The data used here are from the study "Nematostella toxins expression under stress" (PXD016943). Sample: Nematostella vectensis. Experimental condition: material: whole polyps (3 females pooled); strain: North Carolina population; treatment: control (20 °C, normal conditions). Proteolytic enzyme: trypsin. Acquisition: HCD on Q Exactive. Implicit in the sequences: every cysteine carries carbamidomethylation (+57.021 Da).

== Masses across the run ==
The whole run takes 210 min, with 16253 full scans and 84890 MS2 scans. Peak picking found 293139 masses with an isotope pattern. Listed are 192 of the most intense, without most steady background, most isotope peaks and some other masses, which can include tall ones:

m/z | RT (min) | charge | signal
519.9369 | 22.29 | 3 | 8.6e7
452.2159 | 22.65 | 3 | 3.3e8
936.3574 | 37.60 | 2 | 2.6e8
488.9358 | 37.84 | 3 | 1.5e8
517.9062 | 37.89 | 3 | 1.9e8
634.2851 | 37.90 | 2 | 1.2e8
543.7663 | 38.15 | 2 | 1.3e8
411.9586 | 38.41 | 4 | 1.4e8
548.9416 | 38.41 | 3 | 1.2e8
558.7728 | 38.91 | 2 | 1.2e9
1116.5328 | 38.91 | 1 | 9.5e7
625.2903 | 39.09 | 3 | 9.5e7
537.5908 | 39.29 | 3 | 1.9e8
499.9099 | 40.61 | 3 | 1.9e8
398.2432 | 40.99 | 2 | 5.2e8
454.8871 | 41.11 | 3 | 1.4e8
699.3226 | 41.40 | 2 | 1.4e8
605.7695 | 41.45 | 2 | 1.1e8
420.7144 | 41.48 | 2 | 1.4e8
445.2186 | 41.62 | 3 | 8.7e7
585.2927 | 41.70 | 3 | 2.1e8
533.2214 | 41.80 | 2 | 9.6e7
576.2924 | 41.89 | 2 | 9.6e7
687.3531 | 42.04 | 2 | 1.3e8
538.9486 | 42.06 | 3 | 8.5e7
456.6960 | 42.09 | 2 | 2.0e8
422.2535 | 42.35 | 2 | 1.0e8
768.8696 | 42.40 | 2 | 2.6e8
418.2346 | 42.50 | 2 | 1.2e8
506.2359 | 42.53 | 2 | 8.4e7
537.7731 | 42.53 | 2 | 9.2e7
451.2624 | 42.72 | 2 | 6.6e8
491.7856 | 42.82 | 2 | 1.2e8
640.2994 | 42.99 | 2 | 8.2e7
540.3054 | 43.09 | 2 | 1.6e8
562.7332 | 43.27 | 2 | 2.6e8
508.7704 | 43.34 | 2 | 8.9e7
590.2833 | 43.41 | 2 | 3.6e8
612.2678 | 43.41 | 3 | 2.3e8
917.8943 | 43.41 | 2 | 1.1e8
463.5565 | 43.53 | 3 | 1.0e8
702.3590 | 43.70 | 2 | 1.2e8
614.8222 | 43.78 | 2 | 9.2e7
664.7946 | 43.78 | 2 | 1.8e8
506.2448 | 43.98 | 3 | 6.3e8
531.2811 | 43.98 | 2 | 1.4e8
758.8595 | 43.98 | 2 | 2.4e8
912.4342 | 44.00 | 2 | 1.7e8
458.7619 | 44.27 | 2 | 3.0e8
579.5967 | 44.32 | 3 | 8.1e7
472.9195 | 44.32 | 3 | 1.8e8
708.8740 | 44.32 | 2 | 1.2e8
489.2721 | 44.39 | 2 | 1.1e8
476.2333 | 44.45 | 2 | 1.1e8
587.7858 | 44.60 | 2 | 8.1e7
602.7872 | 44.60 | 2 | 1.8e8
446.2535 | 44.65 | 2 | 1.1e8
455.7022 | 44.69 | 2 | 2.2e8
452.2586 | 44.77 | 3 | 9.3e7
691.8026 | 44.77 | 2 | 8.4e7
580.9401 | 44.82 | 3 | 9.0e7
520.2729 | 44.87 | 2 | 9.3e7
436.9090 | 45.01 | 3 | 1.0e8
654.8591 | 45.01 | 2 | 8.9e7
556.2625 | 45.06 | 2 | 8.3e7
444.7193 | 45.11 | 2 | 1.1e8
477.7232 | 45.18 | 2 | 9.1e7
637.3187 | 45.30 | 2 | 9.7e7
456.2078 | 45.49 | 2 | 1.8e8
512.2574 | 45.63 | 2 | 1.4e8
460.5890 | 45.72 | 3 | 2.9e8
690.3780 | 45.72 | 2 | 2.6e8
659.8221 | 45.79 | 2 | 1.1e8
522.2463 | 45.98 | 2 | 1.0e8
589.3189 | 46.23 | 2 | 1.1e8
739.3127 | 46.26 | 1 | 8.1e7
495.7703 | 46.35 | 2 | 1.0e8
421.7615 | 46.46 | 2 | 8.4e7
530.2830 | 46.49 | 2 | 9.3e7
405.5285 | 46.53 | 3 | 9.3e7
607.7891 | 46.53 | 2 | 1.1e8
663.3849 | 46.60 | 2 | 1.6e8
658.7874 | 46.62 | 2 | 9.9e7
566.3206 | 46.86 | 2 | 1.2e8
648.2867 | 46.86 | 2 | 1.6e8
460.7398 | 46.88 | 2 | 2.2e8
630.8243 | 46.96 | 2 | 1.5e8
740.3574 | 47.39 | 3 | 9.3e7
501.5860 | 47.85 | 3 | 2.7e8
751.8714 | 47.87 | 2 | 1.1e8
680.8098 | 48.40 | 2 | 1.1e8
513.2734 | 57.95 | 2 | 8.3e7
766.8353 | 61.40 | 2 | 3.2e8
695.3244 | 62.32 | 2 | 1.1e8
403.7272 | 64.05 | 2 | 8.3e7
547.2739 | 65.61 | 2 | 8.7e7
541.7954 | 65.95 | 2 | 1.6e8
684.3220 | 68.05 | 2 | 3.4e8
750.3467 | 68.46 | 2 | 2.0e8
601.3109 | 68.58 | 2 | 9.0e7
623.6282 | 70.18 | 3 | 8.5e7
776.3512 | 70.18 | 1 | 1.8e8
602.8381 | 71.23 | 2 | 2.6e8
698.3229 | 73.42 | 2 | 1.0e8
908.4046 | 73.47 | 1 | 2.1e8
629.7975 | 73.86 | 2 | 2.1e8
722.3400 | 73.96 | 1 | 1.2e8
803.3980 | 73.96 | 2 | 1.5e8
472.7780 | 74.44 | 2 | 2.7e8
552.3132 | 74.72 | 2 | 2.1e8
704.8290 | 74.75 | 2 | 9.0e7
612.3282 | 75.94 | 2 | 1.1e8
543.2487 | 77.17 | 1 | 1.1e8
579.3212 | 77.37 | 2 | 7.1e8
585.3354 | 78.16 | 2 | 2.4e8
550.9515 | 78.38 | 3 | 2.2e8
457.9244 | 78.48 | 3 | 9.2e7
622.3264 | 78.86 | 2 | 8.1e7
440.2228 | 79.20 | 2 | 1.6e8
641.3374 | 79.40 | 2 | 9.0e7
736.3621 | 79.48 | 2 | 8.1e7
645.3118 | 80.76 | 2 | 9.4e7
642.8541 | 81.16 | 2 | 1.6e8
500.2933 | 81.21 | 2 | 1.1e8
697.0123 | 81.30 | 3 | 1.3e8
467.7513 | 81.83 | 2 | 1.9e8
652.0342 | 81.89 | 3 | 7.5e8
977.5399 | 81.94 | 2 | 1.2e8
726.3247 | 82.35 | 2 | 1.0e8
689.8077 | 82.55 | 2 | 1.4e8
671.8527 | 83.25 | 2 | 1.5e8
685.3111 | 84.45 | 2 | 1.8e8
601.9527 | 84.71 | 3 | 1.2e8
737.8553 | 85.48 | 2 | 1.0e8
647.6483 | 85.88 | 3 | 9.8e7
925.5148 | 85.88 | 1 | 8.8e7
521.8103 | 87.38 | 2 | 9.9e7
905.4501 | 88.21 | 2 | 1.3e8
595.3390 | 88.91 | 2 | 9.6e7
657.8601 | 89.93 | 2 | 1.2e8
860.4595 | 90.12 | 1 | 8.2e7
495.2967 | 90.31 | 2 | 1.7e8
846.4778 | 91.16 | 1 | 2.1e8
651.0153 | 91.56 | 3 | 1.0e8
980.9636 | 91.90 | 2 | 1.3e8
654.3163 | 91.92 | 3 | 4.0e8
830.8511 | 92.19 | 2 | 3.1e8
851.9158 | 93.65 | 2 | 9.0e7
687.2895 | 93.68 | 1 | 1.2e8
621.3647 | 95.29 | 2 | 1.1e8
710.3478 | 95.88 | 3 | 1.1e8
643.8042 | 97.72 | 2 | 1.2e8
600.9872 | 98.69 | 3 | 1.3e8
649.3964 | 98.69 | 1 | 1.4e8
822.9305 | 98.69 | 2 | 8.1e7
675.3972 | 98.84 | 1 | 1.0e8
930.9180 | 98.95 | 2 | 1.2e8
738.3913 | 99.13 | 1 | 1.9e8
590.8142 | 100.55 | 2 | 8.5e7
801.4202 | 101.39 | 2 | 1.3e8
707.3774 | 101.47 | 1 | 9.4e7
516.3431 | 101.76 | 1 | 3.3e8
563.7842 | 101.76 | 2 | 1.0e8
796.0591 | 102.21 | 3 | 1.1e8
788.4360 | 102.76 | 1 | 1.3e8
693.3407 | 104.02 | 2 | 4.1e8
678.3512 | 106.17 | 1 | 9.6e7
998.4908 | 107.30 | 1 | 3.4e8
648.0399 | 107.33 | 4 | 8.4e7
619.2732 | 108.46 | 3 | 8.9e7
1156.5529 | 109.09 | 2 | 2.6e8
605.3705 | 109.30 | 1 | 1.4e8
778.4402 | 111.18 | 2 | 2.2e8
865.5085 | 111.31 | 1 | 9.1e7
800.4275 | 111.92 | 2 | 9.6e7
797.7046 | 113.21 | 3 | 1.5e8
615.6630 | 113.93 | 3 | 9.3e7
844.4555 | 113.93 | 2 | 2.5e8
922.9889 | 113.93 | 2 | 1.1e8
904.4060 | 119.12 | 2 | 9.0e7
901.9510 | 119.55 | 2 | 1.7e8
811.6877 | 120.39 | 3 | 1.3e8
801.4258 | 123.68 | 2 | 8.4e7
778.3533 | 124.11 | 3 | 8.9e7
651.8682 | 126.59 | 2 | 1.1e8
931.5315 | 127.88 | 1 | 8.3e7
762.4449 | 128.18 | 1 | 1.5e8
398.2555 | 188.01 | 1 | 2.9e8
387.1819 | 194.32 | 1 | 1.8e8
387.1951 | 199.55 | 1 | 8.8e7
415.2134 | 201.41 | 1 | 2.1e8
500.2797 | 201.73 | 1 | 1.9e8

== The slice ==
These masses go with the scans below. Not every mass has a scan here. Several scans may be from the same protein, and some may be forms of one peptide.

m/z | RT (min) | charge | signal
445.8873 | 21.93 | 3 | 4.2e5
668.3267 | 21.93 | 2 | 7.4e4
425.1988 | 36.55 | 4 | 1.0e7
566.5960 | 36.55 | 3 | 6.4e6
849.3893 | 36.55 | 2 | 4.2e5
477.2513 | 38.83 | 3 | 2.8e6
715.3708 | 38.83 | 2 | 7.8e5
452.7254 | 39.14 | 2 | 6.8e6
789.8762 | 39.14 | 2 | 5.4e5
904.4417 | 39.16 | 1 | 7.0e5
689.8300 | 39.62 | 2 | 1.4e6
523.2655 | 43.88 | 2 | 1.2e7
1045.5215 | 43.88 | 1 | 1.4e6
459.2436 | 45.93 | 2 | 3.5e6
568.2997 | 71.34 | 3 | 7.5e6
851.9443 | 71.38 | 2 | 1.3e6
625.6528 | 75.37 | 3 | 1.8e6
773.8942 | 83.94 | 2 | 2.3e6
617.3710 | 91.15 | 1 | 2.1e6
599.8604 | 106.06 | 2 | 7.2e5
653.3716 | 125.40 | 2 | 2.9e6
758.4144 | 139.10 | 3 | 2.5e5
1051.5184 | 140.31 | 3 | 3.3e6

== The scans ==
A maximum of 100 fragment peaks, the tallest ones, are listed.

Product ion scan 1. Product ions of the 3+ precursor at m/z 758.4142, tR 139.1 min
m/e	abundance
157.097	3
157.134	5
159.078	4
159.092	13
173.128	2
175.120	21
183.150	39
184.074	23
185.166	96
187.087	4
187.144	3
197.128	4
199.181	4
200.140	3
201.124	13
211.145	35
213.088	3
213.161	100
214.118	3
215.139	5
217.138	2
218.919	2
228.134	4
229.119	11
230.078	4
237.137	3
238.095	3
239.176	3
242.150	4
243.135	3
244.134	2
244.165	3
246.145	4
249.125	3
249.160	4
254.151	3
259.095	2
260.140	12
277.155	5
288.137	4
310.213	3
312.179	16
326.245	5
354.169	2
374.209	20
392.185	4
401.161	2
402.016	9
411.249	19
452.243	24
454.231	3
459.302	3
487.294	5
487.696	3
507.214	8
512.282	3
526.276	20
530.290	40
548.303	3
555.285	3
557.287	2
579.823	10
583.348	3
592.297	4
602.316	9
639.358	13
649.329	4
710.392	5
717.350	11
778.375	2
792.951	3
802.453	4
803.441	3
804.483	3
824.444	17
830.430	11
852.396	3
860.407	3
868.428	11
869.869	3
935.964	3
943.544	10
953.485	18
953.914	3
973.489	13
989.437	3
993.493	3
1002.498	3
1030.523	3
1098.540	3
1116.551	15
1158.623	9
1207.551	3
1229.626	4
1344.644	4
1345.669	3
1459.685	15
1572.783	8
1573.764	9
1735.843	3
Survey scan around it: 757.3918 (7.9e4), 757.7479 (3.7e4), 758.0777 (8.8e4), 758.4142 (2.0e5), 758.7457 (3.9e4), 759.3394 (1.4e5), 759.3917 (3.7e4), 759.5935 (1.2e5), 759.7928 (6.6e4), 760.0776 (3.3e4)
Best hit: VILPIYLDDLYENALDVHR selected as M+2 99%
Interpreted peaks: 175.12 [y1]; 183.15 [internal LP-CO]; 185.17 [a2]; 201.12 [internal LD-CO]; 211.15 [internal LP]; 213.16 [b2]; 229.12 [internal LD]; 237.14 [internal VH]; 249.16 [internal IY-CO]; 277.16 [internal IY]; 312.18 [y2]; 326.25 [b3]; 374.21 [internal PIY]; 392.19 [internal YLD]; 411.25 [y3]; 487.29 [internal LPIY]; 507.21 [internal YLDD]; 526.28 [y4]; 639.36 [y5]; 649.33 [y16+++]; 710.39 [y6]; 717.35 [internal PIYLDD]; 778.38 [y13-NH3++]; 824.44 [y7]; 868.43 [y14++]; 953.49 [y8]; 973.49 [y16++]; 1098.54 [y9-H2O]; 1116.55 [y9]; 1229.63 [y10]; 1344.64 [y11]; 1459.69 [y12]; 1572.78 [y13]; 1735.84 [y14]

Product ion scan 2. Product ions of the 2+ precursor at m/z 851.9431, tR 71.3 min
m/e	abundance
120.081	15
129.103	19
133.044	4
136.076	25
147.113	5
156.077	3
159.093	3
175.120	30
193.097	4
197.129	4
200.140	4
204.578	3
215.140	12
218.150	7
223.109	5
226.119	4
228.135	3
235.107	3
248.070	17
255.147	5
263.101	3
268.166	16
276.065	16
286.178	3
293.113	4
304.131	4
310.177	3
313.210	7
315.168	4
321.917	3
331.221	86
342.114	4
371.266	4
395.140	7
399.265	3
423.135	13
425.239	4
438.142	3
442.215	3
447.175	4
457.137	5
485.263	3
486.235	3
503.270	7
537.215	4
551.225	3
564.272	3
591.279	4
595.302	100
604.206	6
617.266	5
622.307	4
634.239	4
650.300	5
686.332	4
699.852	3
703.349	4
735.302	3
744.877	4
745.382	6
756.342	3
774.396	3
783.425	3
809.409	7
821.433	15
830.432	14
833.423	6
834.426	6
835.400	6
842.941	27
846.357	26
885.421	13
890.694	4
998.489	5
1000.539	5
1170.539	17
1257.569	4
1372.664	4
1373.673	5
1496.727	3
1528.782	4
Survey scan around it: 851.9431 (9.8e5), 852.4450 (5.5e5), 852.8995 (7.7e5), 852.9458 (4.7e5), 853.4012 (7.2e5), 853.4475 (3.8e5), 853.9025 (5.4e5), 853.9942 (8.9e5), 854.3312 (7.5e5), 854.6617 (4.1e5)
Best hit: ITALDSSLAQAEGDRR 99%
Interpreted peaks: 175.12 [y1]; 197.13 [b2-H2O]; 215.14 [b2]; 268.17 [b3-H2O]; 286.18 [b3]; 313.21 [y2-H2O]; 331.22 [y2]; 371.27 [a4]; 399.27 [b4]; 485.26 [y4-H2O]; 503.27 [y4]; 595.30 [y11++]; 703.35 [y6]; 744.88 [y14++]; 745.38 [y14++ 13C]; 783.43 [b8-H2O]; 842.94 [parent-H2O++]; 885.42 [y8-NH3]; 1000.54 [b10]; 1372.66 [b14]; 1373.67 [b14 13C]; 1528.78 [b15]

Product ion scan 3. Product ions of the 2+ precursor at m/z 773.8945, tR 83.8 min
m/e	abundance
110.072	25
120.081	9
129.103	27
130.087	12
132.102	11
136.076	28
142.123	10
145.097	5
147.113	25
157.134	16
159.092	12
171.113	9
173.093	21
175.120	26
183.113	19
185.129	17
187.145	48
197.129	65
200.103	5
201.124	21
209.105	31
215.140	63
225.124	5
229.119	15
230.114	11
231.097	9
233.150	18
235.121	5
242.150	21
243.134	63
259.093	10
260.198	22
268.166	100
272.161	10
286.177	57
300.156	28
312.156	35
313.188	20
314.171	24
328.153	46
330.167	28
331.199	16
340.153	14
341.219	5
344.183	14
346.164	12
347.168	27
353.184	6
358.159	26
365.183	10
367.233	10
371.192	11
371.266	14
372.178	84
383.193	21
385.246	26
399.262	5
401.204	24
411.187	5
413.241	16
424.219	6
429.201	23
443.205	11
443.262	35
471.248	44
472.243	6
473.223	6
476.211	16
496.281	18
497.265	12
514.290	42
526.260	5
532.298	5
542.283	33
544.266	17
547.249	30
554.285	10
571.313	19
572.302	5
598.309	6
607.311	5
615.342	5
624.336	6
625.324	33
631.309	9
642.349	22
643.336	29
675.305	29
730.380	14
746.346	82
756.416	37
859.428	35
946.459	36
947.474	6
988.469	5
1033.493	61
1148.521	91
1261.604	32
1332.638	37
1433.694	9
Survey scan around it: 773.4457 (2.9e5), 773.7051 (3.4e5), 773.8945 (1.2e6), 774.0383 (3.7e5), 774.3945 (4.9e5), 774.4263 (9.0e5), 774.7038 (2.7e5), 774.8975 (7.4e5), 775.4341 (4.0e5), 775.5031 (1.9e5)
Compared with scan 2, this peptide measures about 156.10 Da lighter. The peaks in common include that scan's b2, b3, b4 and y1. Moved by the same mass: scan 2's y4 to 347.17 (y3 here), y6 to 547.25 (y5 here).
Best hit: ITALDSSLAQAEGDR 99%
Interpreted peaks: 175.12 [y1]; 187.15 [a2]; 197.13 [b2-H2O]; 215.14 [b2]; 268.17 [b3-H2O]; 272.16 [internal SLA]; 286.18 [b3]; 300.16 [internal ALD]; 313.19 [internal LAQ]; 347.17 [y3]; 371.27 [a4]; 399.26 [b4]; 401.20 [internal TALD]; 476.21 [y4]; 496.28 [b5-H2O]; 514.29 [b5]; 547.25 [y5]; 631.31 [y12++]; 675.31 [y6]; 746.35 [y7]; 859.43 [y8]; 946.46 [y9]; 1033.49 [y10]; 1148.52 [y11]; 1261.60 [y12]; 1332.64 [y13]; 1433.69 [y14]

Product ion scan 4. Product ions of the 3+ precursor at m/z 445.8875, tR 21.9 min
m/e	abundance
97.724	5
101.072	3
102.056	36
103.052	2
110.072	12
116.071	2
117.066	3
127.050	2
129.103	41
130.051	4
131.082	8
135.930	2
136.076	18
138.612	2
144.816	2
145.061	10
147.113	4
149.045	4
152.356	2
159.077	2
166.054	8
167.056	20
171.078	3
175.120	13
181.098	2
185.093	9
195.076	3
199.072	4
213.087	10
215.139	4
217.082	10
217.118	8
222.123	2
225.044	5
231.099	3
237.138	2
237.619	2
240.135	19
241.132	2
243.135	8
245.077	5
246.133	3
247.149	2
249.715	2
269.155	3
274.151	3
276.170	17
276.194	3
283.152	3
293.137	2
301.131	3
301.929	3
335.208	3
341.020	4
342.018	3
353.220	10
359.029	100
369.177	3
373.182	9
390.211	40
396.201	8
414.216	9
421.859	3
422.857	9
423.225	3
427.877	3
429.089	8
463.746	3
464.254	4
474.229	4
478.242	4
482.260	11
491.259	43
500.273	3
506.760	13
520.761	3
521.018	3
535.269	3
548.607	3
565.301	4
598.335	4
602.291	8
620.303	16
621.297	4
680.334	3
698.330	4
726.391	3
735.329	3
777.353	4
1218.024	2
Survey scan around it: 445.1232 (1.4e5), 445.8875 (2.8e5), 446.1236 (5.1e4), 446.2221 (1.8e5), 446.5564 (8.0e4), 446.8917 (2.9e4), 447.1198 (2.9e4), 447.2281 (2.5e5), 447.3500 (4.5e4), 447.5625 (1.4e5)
Best hit: EKLETDETNTR 99%
Interpreted peaks: 102.06 [a1]; 175.12 [y1]; 237.62 [y4-NH3++]; 240.14 [b2-H2O]; 246.13 [y4++]; 276.17 [y2]; 353.22 [b3-H2O]; 373.18 [y3-NH3]; 390.21 [y3]; 474.23 [y4-NH3]; 482.26 [b4-H2O]; 491.26 [y4]; 500.27 [b4]; 602.29 [y5-H2O]; 620.30 [y5]; 735.33 [y6]

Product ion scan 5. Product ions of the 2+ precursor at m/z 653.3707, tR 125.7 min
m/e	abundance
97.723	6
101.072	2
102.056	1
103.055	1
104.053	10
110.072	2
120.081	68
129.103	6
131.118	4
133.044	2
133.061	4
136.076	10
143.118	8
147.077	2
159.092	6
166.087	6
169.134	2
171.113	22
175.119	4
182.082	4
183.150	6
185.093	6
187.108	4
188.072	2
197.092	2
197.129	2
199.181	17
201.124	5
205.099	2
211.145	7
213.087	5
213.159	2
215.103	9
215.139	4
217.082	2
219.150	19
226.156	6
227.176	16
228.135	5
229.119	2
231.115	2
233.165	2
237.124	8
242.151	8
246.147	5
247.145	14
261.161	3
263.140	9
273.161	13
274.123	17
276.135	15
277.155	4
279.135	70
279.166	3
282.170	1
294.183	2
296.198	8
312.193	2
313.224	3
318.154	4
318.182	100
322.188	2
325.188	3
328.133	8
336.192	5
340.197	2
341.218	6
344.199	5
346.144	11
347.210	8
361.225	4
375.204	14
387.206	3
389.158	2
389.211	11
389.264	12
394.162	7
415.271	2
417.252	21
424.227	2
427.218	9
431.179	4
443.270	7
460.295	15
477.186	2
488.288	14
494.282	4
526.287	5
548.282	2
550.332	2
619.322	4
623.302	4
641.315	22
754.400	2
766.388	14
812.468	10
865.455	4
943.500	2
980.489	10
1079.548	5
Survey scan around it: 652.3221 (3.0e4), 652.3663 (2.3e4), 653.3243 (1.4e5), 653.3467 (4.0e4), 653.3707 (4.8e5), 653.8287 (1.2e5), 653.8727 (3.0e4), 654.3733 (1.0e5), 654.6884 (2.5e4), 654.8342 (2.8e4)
Best hit: LLVDVFAPEFR 99%
Interpreted peaks: 102.06 [Imm-E]; 120.08 [Imm-F]; 175.12 [y1]; 199.18 [a2]; 227.18 [b2]; 322.19 [y2]; 424.23 [y7-H2O++]; 548.28 [y4]; 619.32 [y5]; 766.39 [y6]; 865.46 [y7]; 980.49 [y8]; 1079.55 [y9]

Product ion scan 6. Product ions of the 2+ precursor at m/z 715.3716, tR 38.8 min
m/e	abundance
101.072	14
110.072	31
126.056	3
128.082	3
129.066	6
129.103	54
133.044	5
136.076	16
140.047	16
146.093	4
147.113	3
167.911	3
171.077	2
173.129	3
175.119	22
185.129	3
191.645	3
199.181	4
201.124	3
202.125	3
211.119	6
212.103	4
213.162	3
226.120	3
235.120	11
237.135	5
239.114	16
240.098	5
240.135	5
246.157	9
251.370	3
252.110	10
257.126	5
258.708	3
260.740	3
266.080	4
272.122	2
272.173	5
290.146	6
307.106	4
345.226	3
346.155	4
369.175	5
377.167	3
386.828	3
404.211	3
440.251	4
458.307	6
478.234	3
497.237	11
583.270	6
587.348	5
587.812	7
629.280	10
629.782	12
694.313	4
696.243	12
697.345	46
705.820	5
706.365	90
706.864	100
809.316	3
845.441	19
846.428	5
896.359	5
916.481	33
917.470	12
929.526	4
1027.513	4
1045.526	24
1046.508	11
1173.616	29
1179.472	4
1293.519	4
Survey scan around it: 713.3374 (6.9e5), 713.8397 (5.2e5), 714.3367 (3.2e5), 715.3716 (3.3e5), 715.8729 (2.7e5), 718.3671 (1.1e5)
Best hit: QQKEAEEELVAR 99%
Interpreted peaks: 101.07 [a1]; 175.12 [y1]; 213.16 [internal LV]; 239.11 [b2-H2O]; 240.10 [b2-NH3]; 246.16 [y2]; 257.13 [b2]; 345.23 [y3]; 458.31 [y4]; 497.24 [b4-NH3]; 587.35 [y5]; 706.37 [parent-H2O++]; 706.86 [parent-NH3++]; 845.44 [y7]; 916.48 [y8]; 1027.51 [y9-H2O]; 1045.53 [y9]; 1173.62 [y10]

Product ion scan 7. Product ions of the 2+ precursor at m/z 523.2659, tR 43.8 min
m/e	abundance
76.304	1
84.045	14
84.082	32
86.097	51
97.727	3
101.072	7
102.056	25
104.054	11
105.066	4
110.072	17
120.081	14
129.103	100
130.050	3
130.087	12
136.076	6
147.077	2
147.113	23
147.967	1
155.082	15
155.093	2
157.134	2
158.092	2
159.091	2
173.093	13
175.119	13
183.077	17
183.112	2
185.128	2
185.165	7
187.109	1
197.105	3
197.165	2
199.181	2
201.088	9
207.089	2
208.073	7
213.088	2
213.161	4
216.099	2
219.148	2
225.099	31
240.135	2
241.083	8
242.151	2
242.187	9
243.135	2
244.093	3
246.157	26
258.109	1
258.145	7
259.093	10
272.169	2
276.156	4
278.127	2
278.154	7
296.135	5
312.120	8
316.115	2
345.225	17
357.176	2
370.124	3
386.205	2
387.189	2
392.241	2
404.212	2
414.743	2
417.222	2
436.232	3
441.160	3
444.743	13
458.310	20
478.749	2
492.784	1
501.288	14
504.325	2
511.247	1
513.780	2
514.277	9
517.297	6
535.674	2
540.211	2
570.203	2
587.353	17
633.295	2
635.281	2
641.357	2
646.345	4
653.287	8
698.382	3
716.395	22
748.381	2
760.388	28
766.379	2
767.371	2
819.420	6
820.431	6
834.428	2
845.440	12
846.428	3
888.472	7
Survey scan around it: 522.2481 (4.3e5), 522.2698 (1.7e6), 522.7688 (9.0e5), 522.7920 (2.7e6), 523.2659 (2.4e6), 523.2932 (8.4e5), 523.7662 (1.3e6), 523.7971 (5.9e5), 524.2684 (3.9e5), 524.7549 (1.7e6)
Relative to scan 6, the neutral mass is about 384.21 Da lighter. Recurring here: that scan's y1, y2, y3, y4, y5 and y7.
Best hit: EAEEELVAR 99%
Interpreted peaks: 84.05 [Imm-E-H2O]; 86.10 [Imm-L/I]; 102.06 [a1]; 158.09 [y1-NH3]; 173.09 [a2]; 175.12 [y1]; 183.08 [b2-H2O]; 201.09 [b2]; 246.16 [y2]; 312.12 [b3-H2O]; 345.23 [y3]; 441.16 [b4-H2O]; 458.31 [y4]; 570.20 [b5-H2O]; 587.35 [y5]; 698.38 [y6-H2O]; 716.40 [y6]; 845.44 [y7]

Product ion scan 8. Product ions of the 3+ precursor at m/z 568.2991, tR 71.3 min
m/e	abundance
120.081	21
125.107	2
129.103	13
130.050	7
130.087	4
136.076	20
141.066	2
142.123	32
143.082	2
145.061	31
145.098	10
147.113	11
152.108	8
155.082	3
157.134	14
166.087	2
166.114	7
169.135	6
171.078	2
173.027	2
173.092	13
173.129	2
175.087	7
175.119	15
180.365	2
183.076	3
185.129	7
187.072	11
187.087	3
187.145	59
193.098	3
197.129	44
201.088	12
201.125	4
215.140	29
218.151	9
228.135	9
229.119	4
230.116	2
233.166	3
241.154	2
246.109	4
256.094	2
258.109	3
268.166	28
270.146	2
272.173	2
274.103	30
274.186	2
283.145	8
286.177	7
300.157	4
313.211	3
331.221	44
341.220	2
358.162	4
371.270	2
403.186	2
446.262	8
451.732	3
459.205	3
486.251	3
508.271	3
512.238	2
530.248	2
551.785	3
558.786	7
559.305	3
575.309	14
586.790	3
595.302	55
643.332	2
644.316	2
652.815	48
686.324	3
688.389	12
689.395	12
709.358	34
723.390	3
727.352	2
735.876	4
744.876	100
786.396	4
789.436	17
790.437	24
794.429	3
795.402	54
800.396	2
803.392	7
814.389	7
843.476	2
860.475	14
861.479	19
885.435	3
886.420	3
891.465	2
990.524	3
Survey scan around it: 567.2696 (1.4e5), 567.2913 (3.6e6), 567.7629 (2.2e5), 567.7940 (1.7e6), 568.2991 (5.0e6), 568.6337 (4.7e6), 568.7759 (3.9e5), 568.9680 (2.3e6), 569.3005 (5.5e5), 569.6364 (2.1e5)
Same neutral mass as scan 2, in a different charge state and at about the same time. The peaks in common include scan 2's b2, b3, y1, y2, y11++ and y14++.
Best hit: ITALDSSLAQAEGDRR 99%
Interpreted peaks: 145.10 [internal TA-CO]; 155.08 [internal TA-H2O]; 157.13 [internal AL-CO]; 166.11 [y2++]; 173.09 [internal TA]; 173.13 [internal SL-CO]; 175.12 [y1]; 183.08 [internal AE-H2O]; 185.13 [internal AL]; 187.07 [internal EG]; 187.15 [a2]; 197.13 [b2-H2O]; 201.09 [internal AE]; 201.13 [internal SL]; 215.14 [b2]; 229.12 [internal LD]; 258.11 [internal AEG]; 268.17 [b3-H2O]; 286.18 [b3]; 300.16 [internal ALD]; 313.21 [y2-H2O]; 331.22 [y2]; 403.19 [internal LDSS]; 508.27 [y9++]; 551.79 [y10++]; 586.79 [y11-NH3++]; 595.30 [y11++]; 652.82 [y12++]; 686.32 [y6-NH3]; 709.36 [y13++]; 735.88 [y14-H2O++]; 744.88 [y14++]; 786.40 [y15-H2O++]; 795.40 [y15++]; 814.39 [y7-NH3]

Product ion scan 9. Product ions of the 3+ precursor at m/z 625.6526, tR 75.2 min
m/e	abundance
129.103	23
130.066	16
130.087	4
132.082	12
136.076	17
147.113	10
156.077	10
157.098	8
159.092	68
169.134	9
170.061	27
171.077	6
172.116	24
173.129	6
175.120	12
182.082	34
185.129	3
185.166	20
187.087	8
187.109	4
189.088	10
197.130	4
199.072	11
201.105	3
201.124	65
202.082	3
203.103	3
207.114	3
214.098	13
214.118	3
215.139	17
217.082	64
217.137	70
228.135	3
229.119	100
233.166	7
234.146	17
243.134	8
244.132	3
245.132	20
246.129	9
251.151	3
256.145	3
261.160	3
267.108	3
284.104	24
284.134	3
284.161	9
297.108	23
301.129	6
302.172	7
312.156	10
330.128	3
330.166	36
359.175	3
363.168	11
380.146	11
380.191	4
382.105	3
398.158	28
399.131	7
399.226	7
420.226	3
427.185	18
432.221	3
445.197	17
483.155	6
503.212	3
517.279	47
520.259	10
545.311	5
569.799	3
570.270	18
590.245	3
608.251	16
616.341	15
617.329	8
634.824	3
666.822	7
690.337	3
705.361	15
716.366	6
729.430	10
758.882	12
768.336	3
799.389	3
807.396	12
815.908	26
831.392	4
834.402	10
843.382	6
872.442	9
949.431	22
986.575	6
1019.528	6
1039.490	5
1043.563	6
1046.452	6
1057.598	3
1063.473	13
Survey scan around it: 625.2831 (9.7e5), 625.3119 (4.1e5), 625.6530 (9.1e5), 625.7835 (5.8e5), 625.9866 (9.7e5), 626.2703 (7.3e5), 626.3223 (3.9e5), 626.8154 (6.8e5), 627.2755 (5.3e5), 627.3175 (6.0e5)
Best hit: MLNSENEAEKIALQER 99%
Interpreted peaks: 175.12 [y1]; 217.14 [a2]; 245.13 [b2]; 359.18 [b3]; 432.22 [y3]; 545.31 [y4]; 616.34 [y5]; 729.43 [y6]; 758.88 [y13++]; 807.40 [y14-NH3++]; 815.91 [y14++]; 872.44 [y15++]; 986.58 [y8]; 1057.60 [y9]

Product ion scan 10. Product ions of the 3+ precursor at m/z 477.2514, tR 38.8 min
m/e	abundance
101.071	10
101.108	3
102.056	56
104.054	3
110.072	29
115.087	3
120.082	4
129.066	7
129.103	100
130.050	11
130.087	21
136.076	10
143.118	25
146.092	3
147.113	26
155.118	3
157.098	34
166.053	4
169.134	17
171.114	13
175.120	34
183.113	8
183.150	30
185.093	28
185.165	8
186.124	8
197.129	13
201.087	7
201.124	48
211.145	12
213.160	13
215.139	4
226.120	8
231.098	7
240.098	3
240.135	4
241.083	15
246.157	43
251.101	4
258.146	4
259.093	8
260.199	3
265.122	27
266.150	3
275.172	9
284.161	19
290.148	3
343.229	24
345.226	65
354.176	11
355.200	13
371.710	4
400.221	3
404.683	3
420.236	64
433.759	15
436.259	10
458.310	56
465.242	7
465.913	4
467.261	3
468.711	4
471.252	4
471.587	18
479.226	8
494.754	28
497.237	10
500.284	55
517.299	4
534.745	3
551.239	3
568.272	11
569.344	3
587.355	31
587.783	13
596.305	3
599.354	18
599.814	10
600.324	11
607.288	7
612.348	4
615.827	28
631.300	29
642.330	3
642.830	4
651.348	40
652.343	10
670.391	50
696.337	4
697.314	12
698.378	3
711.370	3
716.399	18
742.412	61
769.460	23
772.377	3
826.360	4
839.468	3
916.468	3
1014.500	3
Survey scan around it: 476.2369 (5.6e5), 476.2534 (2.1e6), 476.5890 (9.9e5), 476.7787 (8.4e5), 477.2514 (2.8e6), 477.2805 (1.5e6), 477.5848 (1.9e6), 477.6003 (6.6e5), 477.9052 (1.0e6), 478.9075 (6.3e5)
Same neutral mass as scan 6, at another charge and at about the same time. The peaks in common include scan 6's y1, y2, y3, y4, y5 and y8.
Best hit: QQKEAEEELVAR 99%
Interpreted peaks: 101.07 [a1]; 101.11 [Imm-K]; 102.06 [Imm-E]; 175.12 [y1]; 240.10 [b2-NH3]; 246.16 [y2]; 345.23 [y3]; 458.31 [y4]; 497.24 [b4-NH3]; 534.75 [b9-NH3++]; 568.27 [b5-NH3]; 569.34 [y5-H2O]; 587.36 [y5]; 642.33 [y11-H2O++]; 642.83 [y11-NH3++]; 696.34 [b6-H2O]; 697.31 [b6-NH3]; 716.40 [y6]; 826.36 [b7-NH3]; 916.47 [y8]

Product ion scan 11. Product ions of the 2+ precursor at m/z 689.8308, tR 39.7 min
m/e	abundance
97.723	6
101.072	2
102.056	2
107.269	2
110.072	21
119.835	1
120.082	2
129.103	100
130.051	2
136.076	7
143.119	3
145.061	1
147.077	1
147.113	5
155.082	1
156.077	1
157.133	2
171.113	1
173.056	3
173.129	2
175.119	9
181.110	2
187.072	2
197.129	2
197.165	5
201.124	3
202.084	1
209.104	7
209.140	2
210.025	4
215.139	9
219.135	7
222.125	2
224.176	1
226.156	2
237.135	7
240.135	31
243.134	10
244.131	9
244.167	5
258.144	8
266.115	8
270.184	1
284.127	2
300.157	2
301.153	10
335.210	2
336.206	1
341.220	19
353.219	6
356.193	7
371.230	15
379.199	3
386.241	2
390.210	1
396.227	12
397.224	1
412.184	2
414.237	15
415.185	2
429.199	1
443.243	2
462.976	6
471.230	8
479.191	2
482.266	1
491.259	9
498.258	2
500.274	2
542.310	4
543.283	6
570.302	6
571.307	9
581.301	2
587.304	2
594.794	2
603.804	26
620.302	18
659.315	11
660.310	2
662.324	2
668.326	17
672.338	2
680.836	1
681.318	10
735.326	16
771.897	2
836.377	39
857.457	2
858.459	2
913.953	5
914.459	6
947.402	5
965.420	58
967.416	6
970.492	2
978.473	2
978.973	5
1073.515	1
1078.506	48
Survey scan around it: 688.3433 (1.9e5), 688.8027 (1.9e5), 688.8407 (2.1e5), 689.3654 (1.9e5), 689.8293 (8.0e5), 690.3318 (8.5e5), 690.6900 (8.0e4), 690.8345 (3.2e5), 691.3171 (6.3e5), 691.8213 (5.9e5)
Compared with scan 4, the neutral mass is about 43.01 Da heavier. Recurring here: scan 4's y1, y3, y4, y5 and y6. Shifted by that mass: that scan's b4 to 543.28.
Best hit: (carb)-EKLETDETNTR 85%
Interpreted peaks: 102.06 [Imm-E]; 145.06 [a1]; 173.06 [b1]; 175.12 [y1]; 284.13 [b2-NH3]; 301.15 [b2]; 353.22 [internal KLE-H2O]; 371.23 [internal KLE]; 386.24 [a3]; 390.21 [y3]; 396.23 [b3-H2O]; 414.24 [b3]; 491.26 [y4]; 543.28 [b4]; 594.79 [y10-H2O++]; 603.80 [y10++]; 620.30 [y5]; 681.32 [parent-NH3++]; 735.33 [y6]; 836.38 [y7]; 947.40 [y8-H2O]; 965.42 [y8]; 1078.51 [y9]

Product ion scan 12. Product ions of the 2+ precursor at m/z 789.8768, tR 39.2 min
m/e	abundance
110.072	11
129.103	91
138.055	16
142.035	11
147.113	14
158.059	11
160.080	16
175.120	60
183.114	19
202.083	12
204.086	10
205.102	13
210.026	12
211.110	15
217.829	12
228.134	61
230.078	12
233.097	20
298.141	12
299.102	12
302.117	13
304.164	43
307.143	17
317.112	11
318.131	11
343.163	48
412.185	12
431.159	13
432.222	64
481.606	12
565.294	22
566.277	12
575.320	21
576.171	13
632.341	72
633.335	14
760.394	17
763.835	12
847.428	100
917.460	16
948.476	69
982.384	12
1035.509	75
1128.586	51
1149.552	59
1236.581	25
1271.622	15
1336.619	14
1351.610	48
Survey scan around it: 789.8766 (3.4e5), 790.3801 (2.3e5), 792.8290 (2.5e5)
Best hit: LNDSNSTSQSLQER 99%
Interpreted peaks: 175.12 [y1]; 202.08 [internal SN]; 211.11 [b2-NH3]; 228.13 [b2]; 230.08 [internal ND]; 299.10 [internal NDS-H2O]; 304.16 [y2]; 317.11 [internal NDS]; 343.16 [b3]; 412.19 [b4-H2O]; 432.22 [y3]; 566.28 [y10-H2O++]; 632.34 [y5]; 760.39 [y6]; 847.43 [y7]; 948.48 [y8]; 1035.51 [y9]; 1149.55 [y10]; 1236.58 [y11]; 1351.61 [y12]

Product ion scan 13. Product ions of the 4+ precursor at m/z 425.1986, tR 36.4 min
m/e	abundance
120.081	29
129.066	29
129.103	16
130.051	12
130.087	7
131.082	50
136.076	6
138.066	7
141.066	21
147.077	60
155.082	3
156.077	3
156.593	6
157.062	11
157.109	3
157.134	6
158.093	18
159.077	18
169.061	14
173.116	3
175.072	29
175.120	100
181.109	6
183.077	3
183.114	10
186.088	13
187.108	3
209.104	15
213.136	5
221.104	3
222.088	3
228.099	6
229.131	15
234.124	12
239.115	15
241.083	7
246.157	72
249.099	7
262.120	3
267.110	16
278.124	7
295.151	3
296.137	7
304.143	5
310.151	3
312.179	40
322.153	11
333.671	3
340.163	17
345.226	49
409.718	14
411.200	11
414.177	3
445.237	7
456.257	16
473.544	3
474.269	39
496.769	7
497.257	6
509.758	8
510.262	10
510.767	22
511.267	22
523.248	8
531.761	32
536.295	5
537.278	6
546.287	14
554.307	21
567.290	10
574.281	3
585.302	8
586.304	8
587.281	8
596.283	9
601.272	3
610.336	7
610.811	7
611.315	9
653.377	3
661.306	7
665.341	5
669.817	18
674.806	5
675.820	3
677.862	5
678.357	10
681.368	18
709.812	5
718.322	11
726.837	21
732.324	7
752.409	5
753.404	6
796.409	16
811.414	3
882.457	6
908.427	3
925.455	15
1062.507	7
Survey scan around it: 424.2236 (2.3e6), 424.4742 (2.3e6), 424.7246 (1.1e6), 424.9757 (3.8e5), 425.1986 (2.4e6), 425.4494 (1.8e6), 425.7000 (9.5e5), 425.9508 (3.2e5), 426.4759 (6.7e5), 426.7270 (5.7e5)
Best hit: SSANFEHENQELHR 99%
Interpreted peaks: 120.08 [Imm-F]; 147.08 [a2]; 156.59 [y2++]; 157.06 [b2-H2O]; 157.11 [y1-H2O]; 158.09 [y1-NH3]; 175.07 [b2]; 175.12 [y1]; 213.14 [y3++]; 228.10 [b3-H2O]; 295.15 [y2-NH3]; 312.18 [y2]; 414.18 [internal FEH]; 523.25 [y8-NH3++]; 531.76 [y8++]; 536.30 [y4-H2O]; 537.28 [y4-NH3]; 554.31 [y4]; 587.28 [y9-H2O++]; 596.28 [y9++]; 661.31 [y10-NH3++]; 665.34 [y5-NH3]; 669.82 [y10++]; 718.32 [y11-NH3++]; 726.84 [y11++]; 796.41 [y6]; 908.43 [y7-NH3]; 925.46 [y7]; 1062.51 [y8]
Probable co-eluting peptide: TTHALGRPGEAEEVAR (4+, m/z 424.22): 246.16 [y2]; 340.16 [b3]; 345.23 [y3]; 411.20 [b4]; 474.27 [y4]

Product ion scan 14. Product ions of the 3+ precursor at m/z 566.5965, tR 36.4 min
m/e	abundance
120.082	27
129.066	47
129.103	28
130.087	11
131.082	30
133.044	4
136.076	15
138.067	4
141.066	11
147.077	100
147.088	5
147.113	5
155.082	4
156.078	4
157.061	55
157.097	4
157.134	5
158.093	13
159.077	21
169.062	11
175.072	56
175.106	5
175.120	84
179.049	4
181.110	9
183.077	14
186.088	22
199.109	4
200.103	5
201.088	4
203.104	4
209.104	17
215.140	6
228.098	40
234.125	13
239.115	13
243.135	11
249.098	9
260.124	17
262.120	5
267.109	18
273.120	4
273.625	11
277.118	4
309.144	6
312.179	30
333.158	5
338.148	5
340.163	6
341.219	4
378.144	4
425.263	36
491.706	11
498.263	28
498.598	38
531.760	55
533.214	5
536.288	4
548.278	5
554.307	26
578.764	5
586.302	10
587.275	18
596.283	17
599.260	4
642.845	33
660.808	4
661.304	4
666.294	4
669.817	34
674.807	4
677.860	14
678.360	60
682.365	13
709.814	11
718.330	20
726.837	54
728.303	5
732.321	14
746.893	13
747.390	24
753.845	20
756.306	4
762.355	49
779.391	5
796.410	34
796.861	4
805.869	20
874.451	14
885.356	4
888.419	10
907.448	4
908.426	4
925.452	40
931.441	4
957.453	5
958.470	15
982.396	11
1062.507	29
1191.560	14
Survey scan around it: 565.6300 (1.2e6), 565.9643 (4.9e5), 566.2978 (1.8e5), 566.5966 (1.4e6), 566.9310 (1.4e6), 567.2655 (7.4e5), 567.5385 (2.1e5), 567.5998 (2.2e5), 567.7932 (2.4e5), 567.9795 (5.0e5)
The same neutral mass as scan 13, in a different charge state and at about the same time. The peaks in common include scan 13's y4, y6, y7, y8, y8++, y9++, y10++ and y11++.
Best hit: SSANFEHENQELHR 99%
Interpreted peaks: 120.08 [Imm-F]; 131.08 [internal SA-CO]; 141.07 [internal SA-H2O]; 147.08 [a2]; 157.06 [b2-H2O]; 158.09 [y1-NH3]; 159.08 [internal SA]; 175.07 [b2]; 175.12 [y1]; 186.09 [internal AN]; 215.14 [internal EL-CO]; 228.10 [b3-H2O]; 234.13 [internal NF-CO]; 239.12 [internal EH-CO]; 243.14 [internal EL]; 249.10 [internal EH-H2O]; 262.12 [internal NF]; 267.11 [internal EH]; 273.12 [internal SAN]; 277.12 [internal FE]; 312.18 [y2]; 333.16 [internal ANF]; 425.26 [y3]; 531.76 [y8++]; 554.31 [y4]; 587.28 [y9-H2O++]; 596.28 [y9++]; 660.81 [y10-H2O++]; 661.30 [y10-NH3++]; 669.82 [y10++]; 682.37 [y5]; 718.33 [y11-NH3++]; 726.84 [y11++]; 753.85 [y12-NH3++]; 762.36 [y12++]; 796.41 [y6]; 796.86 [y13-H2O++]; 805.87 [y13++]; 907.45 [y7-H2O]; 908.43 [y7-NH3]; 925.45 [y7]; 1062.51 [y8]; 1191.56 [y9]

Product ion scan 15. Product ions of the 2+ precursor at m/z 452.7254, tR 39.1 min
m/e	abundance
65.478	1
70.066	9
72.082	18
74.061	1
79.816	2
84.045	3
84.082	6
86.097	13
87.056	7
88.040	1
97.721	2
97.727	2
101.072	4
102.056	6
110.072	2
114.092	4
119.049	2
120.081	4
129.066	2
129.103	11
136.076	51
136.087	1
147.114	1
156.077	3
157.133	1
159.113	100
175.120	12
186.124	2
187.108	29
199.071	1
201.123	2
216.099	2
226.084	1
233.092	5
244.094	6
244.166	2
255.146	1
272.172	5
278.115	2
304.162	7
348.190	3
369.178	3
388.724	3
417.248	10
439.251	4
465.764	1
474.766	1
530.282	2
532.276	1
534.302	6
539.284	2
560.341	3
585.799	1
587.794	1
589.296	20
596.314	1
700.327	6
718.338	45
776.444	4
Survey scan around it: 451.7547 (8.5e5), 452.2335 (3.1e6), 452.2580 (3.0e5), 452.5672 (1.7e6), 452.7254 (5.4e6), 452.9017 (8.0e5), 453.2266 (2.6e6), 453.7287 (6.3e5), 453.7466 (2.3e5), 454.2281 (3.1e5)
Best hit: SVEGDIER 99%
Interpreted peaks: 72.08 [Imm-V]; 84.05 [Imm-E-H2O]; 86.10 [Imm-L/I]; 88.04 [Imm-D]; 102.06 [Imm-E]; 159.11 [a2]; 175.12 [y1]; 187.11 [b2]; 304.16 [y2]; 417.25 [y3]; 532.28 [y4]; 589.30 [y5]; 700.33 [y6-H2O]; 718.34 [y6]

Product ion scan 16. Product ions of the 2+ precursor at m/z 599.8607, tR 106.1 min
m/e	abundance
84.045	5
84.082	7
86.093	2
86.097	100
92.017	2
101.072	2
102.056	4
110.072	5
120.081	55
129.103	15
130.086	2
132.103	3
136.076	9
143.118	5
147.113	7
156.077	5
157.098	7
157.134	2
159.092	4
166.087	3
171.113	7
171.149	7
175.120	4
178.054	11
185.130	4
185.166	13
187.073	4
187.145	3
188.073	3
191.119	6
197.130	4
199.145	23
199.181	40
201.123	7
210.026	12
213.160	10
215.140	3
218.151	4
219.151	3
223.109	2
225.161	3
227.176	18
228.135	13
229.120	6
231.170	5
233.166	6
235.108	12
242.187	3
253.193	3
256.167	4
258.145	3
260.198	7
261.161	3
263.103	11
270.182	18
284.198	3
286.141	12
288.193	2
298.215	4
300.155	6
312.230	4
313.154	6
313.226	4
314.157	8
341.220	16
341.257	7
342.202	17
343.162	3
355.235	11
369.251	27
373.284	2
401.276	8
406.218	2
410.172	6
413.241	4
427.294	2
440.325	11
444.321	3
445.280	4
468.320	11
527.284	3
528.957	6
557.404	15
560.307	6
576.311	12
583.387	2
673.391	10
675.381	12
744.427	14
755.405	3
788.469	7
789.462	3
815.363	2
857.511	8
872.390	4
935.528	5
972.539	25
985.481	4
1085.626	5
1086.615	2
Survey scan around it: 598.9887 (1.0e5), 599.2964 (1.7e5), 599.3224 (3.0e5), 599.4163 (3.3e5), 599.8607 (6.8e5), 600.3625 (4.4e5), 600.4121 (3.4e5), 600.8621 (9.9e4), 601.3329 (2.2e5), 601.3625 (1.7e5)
Best hit: ILDLAIDNLAK 99%
Interpreted peaks: 84.08 [Imm-K-NH3]; 86.10 [Imm-L/I]; 129.10 [y1-H2O]; 130.09 [y1-NH3]; 147.11 [y1]; 199.18 [a2]; 201.12 [y2-NH3]; 218.15 [y2]; 227.18 [b2]; 298.22 [internal LAI]; 300.16 [internal DLA]; 313.23 [y3-H2O]; 342.20 [b3]; 343.16 [internal IDN]; 413.24 [internal LDLA]; 445.28 [y4]; 560.31 [y5]; 673.39 [y6]; 744.43 [y7]; 857.51 [y8]; 972.54 [y9]; 1085.63 [y10]

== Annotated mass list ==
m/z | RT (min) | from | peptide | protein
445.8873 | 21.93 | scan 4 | EKLETDETNTR | CEP250 coiled coil domain-containing protein (A7S1K9)
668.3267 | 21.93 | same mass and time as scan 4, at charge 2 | EKLETDETNTR | CEP250 coiled coil domain-containing protein (A7S1K9)
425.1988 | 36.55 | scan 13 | SSANFEHENQELHR | CEP250 coiled coil domain-containing protein (A7S1K9)
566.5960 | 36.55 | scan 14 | SSANFEHENQELHR | CEP250 coiled coil domain-containing protein (A7S1K9)
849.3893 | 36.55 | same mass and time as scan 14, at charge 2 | SSANFEHENQELHR | CEP250 coiled coil domain-containing protein (A7S1K9)
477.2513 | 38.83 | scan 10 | QQKEAEEELVAR | CEP250 coiled coil domain-containing protein (A7S1K9)
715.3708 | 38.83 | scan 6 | QQKEAEEELVAR | CEP250 coiled coil domain-containing protein (A7S1K9)
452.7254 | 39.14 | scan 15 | SVEGDIER | CEP250 coiled coil domain-containing protein (A7S1K9)
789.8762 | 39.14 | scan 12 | LNDSNSTSQSLQER | CEP250 coiled coil domain-containing protein (A7S1K9)
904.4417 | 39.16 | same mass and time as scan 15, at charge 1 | SVEGDIER | CEP250 coiled coil domain-containing protein (A7S1K9)
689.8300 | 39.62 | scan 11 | (carb)-EKLETDETNTR | CEP250 coiled coil domain-containing protein (A7S1K9)
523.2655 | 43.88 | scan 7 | EAEEELVAR | CEP250 coiled coil domain-containing protein (A7S1K9)
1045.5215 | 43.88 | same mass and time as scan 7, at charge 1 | EAEEELVAR | CEP250 coiled coil domain-containing protein (A7S1K9)
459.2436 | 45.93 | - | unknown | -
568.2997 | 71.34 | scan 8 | ITALDSSLAQAEGDRR | CEP250 coiled coil domain-containing protein (A7S1K9)
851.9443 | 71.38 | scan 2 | ITALDSSLAQAEGDRR | CEP250 coiled coil domain-containing protein (A7S1K9)
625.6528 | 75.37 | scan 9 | MLNSENEAEKIALQER | CEP250 coiled coil domain-containing protein (A7S1K9)
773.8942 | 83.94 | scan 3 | ITALDSSLAQAEGDR | CEP250 coiled coil domain-containing protein (A7S1K9)
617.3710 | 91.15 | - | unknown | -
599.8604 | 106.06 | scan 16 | ILDLAIDNLAK | WASH complex subunit 4 (A7RX82)
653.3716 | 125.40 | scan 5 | LLVDVFAPEFR | WASH complex subunit 4 (A7RX82)
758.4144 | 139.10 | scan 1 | VILPIYLDDLYENALDVHR selected as M+2 | WASH complex subunit 4 (A7RX82)
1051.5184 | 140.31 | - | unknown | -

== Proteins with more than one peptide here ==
- Scans 1, 5 and 16: 3 peptides of WASH complex subunit 4 (NEMVEDRAFT_v1g182990, A7RX82). These scans cover residues 504-522, 856-866 and 877-887 of its 1032 residues.
- Scans 2, 3, 4, 6, 7, 8, 9, 10, 11, 12, 13, 14 and 15: 9 peptides of CEP250 coiled coil domain-containing protein (NEMVEDRAFT_v1g165346, A7S1K9). These scans cover residues 105-120, 163-170, 173-188, 238-251, 324-335, 391-401 and 412-425 of its 586 residues.